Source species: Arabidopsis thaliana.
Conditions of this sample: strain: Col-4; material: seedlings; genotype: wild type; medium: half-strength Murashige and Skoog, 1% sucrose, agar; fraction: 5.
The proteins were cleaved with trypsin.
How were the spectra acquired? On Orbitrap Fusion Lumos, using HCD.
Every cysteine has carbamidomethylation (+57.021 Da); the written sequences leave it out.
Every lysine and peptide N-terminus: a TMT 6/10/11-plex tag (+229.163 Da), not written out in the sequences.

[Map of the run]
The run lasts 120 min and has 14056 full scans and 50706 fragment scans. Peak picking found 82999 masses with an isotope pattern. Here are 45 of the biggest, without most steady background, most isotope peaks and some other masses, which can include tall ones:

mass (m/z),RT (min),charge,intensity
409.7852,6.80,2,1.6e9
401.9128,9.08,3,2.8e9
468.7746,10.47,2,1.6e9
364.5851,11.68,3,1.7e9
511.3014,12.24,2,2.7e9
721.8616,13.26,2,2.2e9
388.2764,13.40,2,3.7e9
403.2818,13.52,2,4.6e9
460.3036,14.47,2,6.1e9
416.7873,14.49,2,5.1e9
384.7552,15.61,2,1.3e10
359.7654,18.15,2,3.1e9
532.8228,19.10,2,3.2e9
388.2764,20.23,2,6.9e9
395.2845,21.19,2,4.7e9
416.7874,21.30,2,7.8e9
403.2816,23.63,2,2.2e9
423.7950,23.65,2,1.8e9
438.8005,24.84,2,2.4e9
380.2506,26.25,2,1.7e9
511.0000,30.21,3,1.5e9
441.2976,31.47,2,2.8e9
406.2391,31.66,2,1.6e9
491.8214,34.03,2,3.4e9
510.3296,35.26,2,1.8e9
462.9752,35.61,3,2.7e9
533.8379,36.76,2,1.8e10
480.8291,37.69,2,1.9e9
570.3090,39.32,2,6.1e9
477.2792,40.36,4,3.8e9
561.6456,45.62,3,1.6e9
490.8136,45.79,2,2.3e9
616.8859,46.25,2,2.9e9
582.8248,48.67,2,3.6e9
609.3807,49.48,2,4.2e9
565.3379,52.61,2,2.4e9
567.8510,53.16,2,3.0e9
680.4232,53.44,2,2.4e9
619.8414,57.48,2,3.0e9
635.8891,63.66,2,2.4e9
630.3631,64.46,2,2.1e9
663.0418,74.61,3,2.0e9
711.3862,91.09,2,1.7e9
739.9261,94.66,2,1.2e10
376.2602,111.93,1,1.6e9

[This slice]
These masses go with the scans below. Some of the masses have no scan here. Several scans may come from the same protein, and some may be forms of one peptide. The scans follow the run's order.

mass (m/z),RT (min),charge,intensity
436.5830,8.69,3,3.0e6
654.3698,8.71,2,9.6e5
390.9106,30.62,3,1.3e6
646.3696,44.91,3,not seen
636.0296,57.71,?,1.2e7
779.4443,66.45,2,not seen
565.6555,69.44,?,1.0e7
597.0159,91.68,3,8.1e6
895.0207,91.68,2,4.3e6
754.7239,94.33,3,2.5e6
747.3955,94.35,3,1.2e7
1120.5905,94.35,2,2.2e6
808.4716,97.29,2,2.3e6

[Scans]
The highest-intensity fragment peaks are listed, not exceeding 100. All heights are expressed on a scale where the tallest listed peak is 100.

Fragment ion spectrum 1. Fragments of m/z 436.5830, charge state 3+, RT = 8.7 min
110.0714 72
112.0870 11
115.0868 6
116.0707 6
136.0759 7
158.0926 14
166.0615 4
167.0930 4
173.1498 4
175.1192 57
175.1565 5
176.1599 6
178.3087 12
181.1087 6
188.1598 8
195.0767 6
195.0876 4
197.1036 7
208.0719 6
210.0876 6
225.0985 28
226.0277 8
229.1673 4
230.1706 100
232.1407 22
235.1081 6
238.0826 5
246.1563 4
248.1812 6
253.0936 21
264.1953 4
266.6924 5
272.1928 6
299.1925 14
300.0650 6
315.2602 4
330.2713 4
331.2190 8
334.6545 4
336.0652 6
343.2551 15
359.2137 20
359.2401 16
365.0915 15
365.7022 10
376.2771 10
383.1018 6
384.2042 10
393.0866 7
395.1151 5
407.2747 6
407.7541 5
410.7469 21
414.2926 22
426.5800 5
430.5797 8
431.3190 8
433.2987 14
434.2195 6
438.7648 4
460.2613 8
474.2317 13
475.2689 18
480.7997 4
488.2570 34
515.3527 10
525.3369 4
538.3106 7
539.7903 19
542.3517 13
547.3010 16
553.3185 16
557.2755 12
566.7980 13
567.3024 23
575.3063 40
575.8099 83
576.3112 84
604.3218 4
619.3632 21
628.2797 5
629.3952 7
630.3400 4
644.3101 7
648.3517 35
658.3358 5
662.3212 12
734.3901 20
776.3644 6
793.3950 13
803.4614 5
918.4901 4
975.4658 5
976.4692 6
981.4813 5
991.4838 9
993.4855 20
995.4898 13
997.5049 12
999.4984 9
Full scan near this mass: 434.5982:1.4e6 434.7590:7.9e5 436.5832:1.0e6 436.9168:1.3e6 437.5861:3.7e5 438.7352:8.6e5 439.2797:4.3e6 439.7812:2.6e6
Top candidate: EESSNKR
Certainty: 0.95
Alternatives: none close
Fragment assignments: imm(R-NH3) = 112.0870, y1-NH3+ = 158.0926, y1+ = 175.1192, tag ion = 230.1706, y2++ = 266.6924, a1+ = 331.2190, b1+ = 359.2137, y5++ = 410.7469, prec-H2O+++ = 430.5797, a2+ = 460.2613, y6++ = 475.2689, b2+ = 488.2570, y2-NH3+ = 515.3527, b3-H2O+ = 557.2755, y3-NH3+ = 629.3952, b4-H2O+ = 644.3101, b4+ = 662.3212, b5+ = 776.3644, y5-NH3+ = 803.4614

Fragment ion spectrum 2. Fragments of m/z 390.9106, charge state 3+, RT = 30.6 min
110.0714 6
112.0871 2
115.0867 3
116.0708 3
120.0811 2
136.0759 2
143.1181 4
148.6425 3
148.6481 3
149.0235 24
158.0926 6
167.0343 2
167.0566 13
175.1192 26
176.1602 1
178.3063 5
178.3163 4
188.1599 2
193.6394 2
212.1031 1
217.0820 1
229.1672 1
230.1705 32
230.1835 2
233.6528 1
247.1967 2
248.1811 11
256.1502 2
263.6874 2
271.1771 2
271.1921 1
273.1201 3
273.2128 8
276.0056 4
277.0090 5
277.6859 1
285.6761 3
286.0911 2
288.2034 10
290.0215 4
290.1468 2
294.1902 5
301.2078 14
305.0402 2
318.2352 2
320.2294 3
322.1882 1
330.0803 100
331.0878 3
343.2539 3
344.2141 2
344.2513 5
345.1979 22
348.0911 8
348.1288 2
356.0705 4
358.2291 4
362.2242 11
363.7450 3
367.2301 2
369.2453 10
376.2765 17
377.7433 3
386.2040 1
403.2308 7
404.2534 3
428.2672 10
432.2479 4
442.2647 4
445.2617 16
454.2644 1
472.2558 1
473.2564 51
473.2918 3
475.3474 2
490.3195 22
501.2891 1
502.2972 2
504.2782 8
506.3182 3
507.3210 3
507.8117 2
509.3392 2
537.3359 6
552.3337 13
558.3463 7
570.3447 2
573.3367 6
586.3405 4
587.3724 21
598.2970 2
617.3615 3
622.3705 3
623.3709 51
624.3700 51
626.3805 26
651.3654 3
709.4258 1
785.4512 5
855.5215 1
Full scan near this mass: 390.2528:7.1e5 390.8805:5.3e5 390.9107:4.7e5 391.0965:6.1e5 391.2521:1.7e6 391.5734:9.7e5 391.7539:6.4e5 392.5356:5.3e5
Top candidate: RPALSELR
Certainty: 0.90
Alternatives: none close
Fragment assignments: imm(R-NH3) = 112.0871, y1-NH3+ = 158.0926, y1+ = 175.1192, b1++ = 193.6394, tag ion = 230.1705, b2-NH3++ = 233.6528, y2-NH3+ = 271.1771, b3++ = 277.6859, y2+ = 288.2034, b5++ = 377.7433, b6++ = 442.2647, y4+ = 504.2782, b3-NH3+ = 537.3359, y5+ = 617.3615, y7+ = 785.4512

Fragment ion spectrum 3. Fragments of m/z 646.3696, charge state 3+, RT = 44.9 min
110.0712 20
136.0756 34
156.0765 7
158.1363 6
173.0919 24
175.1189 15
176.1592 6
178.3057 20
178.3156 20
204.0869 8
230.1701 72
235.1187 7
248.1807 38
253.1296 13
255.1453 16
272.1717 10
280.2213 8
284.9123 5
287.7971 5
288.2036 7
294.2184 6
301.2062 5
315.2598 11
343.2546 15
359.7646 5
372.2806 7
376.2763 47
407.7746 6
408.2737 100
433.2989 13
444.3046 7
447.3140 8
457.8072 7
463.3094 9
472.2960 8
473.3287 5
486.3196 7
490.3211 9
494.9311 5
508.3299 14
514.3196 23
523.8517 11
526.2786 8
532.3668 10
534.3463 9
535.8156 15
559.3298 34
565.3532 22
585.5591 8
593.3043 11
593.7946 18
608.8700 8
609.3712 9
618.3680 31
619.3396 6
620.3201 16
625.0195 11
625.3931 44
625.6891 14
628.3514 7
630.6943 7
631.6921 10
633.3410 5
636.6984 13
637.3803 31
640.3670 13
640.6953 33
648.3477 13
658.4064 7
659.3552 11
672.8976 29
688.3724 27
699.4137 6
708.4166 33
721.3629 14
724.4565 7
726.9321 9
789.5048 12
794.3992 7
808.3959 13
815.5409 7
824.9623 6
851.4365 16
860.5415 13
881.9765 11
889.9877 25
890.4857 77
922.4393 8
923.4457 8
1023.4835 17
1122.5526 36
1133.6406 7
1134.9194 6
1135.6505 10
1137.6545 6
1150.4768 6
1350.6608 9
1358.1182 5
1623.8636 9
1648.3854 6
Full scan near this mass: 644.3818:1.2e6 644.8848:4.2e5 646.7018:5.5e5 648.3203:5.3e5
Top candidate: KLDVTNSGAAYSPR
Certainty: 0.99
Alternatives: none close
Fragment assignments: imm(Y) = 136.0756, y1+ = 175.1189, tag ion = 230.1701, y2-NH3+ = 255.1453, y2+ = 272.1717, b1++ = 294.2184, b3++ = 408.2737, b4++ = 457.8072, b5++ = 508.3299, b6++ = 565.3532, y5+ = 593.3043, b7++ = 608.8700, b7++ isotope = 609.3712, b8++ = 637.3803, prec-H2O+++ = 640.3670, prec-NH3+++ = 640.6953, b9++ = 672.8976, b10-H2O++ = 699.4137, b10++ = 708.4166, y7+ = 721.3629, y8+ = 808.3959, b3+ = 815.5409, y9+ = 922.4393, y9+ isotope = 923.4457, y10+ = 1023.4835, y11+ = 1122.5526, y13+ = 1350.6608

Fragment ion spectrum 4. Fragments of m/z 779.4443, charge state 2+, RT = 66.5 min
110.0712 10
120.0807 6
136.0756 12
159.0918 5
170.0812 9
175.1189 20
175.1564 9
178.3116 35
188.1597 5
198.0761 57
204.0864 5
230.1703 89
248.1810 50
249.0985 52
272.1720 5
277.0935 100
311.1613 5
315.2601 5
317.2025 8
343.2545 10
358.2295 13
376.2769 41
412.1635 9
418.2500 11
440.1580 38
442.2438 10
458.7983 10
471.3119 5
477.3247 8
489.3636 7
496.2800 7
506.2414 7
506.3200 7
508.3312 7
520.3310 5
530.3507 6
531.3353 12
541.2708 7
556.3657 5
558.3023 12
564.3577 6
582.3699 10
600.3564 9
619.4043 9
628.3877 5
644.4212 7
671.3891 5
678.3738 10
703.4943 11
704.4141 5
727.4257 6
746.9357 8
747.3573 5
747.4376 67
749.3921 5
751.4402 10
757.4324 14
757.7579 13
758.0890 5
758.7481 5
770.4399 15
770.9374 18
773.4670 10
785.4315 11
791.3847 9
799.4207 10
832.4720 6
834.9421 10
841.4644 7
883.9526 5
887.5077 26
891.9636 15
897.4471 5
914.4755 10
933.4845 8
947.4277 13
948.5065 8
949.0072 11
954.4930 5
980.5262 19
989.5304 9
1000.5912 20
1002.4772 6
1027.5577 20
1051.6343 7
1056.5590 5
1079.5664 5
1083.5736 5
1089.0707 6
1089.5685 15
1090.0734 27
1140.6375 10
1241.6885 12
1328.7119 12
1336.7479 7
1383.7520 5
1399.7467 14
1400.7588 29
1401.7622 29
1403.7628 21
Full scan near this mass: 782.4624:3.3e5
Top candidate: STILENLPNTAR
Certainty: 0.99
Alternatives: none close
Fragment assignments: y1+ = 175.1189, tag ion = 230.1703, b1+ = 317.2025, b2+ = 418.2500, b3+ = 531.3353, y5-NH3+ = 541.2708, y5+ = 558.3023, b4+ = 644.4212, y6+ = 671.3891, prec-H2O++ = 770.4399, prec-NH3++ = 770.9374, b5+ = 773.4670, y7+ = 785.4315, b6+ = 887.5077, y8-NH3+ = 897.4471, y8+ = 914.4755, b7+ = 1000.5912, y9+ = 1027.5577, y10+ = 1140.6375, y11+ = 1241.6885, b11+ = 1383.7520

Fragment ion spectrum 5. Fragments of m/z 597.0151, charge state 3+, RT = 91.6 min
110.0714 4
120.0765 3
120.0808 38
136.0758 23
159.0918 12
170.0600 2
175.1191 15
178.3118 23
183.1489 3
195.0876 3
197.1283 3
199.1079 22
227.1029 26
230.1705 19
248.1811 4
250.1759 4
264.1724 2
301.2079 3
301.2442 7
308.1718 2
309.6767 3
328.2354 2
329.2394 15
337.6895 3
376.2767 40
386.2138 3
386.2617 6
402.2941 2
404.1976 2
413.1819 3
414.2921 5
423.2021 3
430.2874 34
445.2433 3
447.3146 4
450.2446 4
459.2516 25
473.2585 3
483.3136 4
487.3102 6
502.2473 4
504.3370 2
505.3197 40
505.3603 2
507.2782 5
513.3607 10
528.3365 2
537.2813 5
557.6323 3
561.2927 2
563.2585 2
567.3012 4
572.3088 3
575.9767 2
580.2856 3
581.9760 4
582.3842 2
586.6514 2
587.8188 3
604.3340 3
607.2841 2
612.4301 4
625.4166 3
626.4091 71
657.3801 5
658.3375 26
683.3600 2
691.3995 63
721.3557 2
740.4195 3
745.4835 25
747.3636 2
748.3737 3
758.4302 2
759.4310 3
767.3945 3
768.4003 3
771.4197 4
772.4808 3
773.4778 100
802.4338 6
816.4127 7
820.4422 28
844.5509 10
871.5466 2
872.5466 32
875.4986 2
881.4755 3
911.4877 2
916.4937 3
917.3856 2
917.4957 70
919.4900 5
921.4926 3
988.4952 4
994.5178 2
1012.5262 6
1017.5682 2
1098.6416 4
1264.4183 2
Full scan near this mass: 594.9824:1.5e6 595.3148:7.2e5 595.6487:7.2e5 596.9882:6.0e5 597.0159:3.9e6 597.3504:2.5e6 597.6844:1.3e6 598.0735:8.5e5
Top candidate: VTPVFVPEWEK
Certainty: 0.99
Alternatives: none close
Fragment assignments: imm(F) = 120.0808, imm(W) = 159.0918, int. PV = 197.1283, int. TP = 199.1079, int. PE = 227.1029, tag ion = 230.1705, a1+ = 301.2442, b1+ = 329.2394, y3-NH3++ = 337.6895, y1+ = 376.2767, a2+ = 402.2941, int. PEW = 413.1819, b2+ = 430.2874, int. TPVF = 445.2433, y5-H2O++ = 450.2446, y5++ = 459.2516, y2-H2O+ = 487.3102, y2+ = 505.3197, b4+ = 626.4091, y3+ = 691.3995, a5+ = 745.4835, b5+ = 773.4778, y4-H2O+ = 802.4338, y4+ = 820.4422, a6+ = 844.5509, b6+ = 872.5466, y5+ = 917.4957, b8+ = 1098.6416

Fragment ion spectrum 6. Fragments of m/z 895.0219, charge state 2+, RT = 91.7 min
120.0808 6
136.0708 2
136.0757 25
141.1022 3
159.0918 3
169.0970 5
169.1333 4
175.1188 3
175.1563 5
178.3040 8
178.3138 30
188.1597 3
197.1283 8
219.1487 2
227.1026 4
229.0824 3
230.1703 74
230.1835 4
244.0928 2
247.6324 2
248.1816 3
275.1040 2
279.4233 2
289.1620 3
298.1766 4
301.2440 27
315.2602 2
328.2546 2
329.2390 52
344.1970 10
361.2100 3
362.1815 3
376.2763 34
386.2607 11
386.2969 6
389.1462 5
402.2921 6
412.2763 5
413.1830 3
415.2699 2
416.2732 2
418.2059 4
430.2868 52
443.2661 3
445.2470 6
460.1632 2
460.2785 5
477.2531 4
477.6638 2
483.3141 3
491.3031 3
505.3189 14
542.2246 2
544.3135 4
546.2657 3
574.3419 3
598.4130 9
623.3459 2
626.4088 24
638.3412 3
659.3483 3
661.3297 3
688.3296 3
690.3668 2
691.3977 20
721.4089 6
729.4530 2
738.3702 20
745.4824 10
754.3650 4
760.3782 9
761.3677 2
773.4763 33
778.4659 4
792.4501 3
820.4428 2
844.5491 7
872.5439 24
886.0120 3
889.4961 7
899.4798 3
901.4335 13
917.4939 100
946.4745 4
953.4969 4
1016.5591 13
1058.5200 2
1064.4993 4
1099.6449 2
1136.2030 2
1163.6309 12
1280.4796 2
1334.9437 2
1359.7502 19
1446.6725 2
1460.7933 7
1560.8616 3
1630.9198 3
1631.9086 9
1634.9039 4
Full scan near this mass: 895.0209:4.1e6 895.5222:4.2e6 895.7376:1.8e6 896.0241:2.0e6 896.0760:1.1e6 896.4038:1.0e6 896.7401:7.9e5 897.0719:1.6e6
Same neutral mass as scan 5, in a different charge state and at about the same time. The peaks in common include scan 5's b4+, b5+, b6+, y1+, y2+, y3+, y4+ and y5+.
Top candidate: VTPVFVPEWEK
Certainty: 0.99
Alternatives: none close
Fragment assignments: imm(F) = 120.0808, imm(W) = 159.0918, int. PV-CO = 169.1333, int. PV = 197.1283, int. PE = 227.1026, tag ion = 230.1703, int. TPV = 298.1766, a1+ = 301.2440, b1+ = 329.2390, int. PVF = 344.1970, y1+ = 376.2763, a2+ = 402.2921, b2-H2O+ = 412.2763, int. PEW = 413.1830, b2+ = 430.2868, int. PVFV = 443.2661, int. TPVF = 445.2470, y2+ = 505.3189, int. PEWE = 542.2246, a4+ = 598.4130, y8-NH3++ = 623.3459, b4+ = 626.4088, y3+ = 691.3977, a5+ = 745.4824, b5+ = 773.4763, y4+ = 820.4428, a6+ = 844.5491, b6+ = 872.5439, prec-H2O++ = 886.0120, y5-H2O+ = 899.4798, y5+ = 917.4939, y6+ = 1016.5591, y7+ = 1163.6309, y9+ = 1359.7502, y10+ = 1460.7933

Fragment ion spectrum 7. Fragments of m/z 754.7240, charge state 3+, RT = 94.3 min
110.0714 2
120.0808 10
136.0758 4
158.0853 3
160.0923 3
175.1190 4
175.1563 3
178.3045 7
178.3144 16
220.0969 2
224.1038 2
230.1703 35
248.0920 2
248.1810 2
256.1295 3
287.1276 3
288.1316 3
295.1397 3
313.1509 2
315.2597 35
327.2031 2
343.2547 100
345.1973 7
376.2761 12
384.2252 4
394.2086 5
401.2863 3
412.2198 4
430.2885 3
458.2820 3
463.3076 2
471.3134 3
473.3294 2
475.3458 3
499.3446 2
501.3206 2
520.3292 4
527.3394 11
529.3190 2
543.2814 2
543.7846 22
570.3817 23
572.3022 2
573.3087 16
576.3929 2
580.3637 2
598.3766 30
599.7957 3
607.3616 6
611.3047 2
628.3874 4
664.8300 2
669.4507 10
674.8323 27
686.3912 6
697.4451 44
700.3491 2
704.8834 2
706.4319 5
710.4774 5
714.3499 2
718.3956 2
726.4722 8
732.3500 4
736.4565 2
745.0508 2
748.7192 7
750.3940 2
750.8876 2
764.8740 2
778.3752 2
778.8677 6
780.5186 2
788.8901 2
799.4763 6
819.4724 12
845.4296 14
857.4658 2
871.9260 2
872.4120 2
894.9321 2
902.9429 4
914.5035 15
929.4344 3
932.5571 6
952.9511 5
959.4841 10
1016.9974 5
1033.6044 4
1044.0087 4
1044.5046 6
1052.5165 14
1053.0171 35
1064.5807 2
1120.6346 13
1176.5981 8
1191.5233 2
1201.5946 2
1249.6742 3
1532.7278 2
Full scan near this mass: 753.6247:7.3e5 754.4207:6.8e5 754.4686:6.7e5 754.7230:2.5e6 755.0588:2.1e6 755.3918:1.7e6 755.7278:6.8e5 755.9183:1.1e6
Top candidate: DLDLIDFDSAAEVSGSK with a sodium ion in place of a proton (+21.982 Da) (unlocalised)
Certainty: 0.90
Alternatives: none close
Fragment assignments: imm(F) = 120.0808, tag ion = 230.1703, b1+ = 345.1973, y1+ = 376.2761, a2+ = 430.2885, b2+ = 458.2820, y2+ = 463.3076, y3+ = 520.3292, y9++ = 543.7846, b3+ = 573.3087, y4+ = 607.3616, y11++ = 674.8323, b4+ = 686.3912, y5+ = 706.4319, y12++ = 732.3500, prec-H2O+++ = 748.7192, y13++ = 788.8901, b5+ = 799.4763, y14++ = 845.4296, y15++ = 902.9429, b6+ = 914.5035, y16++ = 959.4841, b8+ = 1176.5981, y10+ = 1201.5946

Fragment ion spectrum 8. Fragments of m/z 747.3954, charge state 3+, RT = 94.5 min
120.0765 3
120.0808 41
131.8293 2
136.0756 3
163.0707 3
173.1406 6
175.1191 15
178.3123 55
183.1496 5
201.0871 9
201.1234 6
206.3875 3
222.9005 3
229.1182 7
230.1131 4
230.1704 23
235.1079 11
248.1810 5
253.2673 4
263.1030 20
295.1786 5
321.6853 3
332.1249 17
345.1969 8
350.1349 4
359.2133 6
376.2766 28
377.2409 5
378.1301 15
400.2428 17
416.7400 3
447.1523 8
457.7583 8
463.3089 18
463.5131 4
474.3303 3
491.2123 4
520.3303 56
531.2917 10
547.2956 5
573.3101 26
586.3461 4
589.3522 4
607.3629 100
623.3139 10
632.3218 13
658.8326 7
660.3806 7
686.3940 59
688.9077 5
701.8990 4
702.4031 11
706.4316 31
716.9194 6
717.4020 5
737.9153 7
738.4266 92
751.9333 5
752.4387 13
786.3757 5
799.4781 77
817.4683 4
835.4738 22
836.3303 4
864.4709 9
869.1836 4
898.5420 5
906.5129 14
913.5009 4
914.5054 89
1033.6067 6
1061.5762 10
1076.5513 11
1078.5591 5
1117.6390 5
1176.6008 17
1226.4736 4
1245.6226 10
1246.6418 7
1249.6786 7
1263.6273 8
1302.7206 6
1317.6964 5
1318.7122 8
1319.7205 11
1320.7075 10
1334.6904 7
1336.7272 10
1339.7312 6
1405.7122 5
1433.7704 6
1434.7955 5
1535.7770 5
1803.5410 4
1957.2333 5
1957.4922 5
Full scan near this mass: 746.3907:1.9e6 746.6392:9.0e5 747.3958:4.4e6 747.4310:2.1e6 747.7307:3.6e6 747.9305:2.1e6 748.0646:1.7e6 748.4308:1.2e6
Against scan 7, this peptide measures about 21.99 Da lighter. The peaks in common include scan 7's b5+, b6+, b8+, y1+, y2+, y3+, y4+ and y5+.
Top candidate: DLDLIDFDSAAEVSGSK
Certainty: 0.99
Alternatives: none close
Fragment assignments: imm(F) = 120.0808, int. AE = 201.0871, int. LD-CO = 201.1234, int. LD = 229.1182, int. SAA = 230.1131, tag ion = 230.1704, int. DF-CO = 235.1079, int. DF = 263.1030, y4-H2O++ = 295.1786, int. FDS-H2O = 332.1249, b1+ = 345.1969, int. FDS = 350.1349, y1+ = 376.2766, int. DFD = 378.1301, y2+ = 463.3089, int. IDFD = 491.2123, y3+ = 520.3303, b3+ = 573.3101, y4-H2O+ = 589.3522, y4+ = 607.3629, b4+ = 686.3940, y5+ = 706.4316, b5+ = 799.4781, y6-H2O+ = 817.4683, y6+ = 835.4738, y7+ = 906.5129, b6+ = 914.5054, b7+ = 1061.5762, b8+ = 1176.6008, b9-H2O+ = 1245.6226, b9+ = 1263.6273, b11+ = 1405.7122

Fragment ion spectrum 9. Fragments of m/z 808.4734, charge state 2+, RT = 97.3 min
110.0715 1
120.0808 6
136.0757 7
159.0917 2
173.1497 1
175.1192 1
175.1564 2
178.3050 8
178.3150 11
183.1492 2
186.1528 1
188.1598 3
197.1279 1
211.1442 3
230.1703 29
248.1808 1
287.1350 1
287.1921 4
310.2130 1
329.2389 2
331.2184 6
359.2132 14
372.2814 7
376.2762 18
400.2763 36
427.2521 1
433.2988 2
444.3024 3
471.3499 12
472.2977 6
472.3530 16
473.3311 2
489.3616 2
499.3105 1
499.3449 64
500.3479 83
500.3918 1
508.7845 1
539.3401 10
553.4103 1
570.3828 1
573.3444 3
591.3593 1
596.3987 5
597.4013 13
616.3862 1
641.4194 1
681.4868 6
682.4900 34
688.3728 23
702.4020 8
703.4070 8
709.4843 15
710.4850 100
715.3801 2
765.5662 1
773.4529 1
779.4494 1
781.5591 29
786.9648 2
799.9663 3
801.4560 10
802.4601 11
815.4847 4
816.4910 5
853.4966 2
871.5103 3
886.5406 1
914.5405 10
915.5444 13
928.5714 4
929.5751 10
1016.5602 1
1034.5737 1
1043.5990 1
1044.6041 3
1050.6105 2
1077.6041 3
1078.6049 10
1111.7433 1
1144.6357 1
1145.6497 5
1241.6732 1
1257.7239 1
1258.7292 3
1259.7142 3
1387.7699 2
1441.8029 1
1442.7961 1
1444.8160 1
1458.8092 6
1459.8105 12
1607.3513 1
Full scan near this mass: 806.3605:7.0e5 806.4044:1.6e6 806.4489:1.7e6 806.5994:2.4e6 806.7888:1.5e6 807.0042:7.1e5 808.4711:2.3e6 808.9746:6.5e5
Top candidate: ELTDLLYYK
Certainty: 0.99
Alternatives: none close
Fragment assignments: imm(Y) = 136.0757, tag ion = 230.1703, a1+ = 331.2184, b1+ = 359.2132, y1+ = 376.2762, a2+ = 444.3024, b2+ = 472.2977, y2+ = 539.3401, b3+ = 573.3444, b4+ = 688.3728, y3+ = 702.4020, prec-NH3++ = 799.9663, b5+ = 801.4560, b5+ isotope = 802.4601, y4+ = 815.4847, a6+ = 886.5406, b6+ = 914.5405, y5+ = 928.5714, y6+ = 1043.5990, b7+ = 1077.6041, y7+ = 1144.6357, y8+ = 1257.7239

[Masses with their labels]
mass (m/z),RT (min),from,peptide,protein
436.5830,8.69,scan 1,EESSNKR,GC1
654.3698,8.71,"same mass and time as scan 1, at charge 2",EESSNKR,GC1
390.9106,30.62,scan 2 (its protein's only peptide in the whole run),RPALSELR,Large ribosomal subunit protein mL54 (A0MFF9) (rests on one peptide)
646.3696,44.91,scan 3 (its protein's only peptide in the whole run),KLDVTNSGAAYSPR,IQD3 (rests on one peptide)
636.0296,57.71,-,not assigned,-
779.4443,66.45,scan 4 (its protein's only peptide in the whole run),STILENLPNTAR,ABIL4 (rests on one peptide)
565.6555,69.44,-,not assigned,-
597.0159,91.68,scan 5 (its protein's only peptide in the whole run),VTPVFVPEWEK,hypothetical protein (A0A7G2F1J5) (rests on one peptide)
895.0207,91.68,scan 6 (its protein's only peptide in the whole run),VTPVFVPEWEK,hypothetical protein (A0A7G2F1J5) (rests on one peptide)
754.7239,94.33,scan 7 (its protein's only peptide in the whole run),"DLDLIDFDSAAEVSGSK plus a sodium ion in place of a proton (+21.982 Da), site not determined",OVA7 (rests on one peptide)
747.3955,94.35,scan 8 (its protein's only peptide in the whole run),DLDLIDFDSAAEVSGSK,OVA7 (rests on one peptide)
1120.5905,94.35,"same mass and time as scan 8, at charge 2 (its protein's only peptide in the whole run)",DLDLIDFDSAAEVSGSK,OVA7 (rests on one peptide)
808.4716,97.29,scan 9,ELTDLLYYK,GC1

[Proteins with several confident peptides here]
- Scans 1 and 9: 2 peptides of Golgin candidate 1 (GC1, Q8S8N9). These scans cover residues 58-64 and 563-571 of its 707 residues.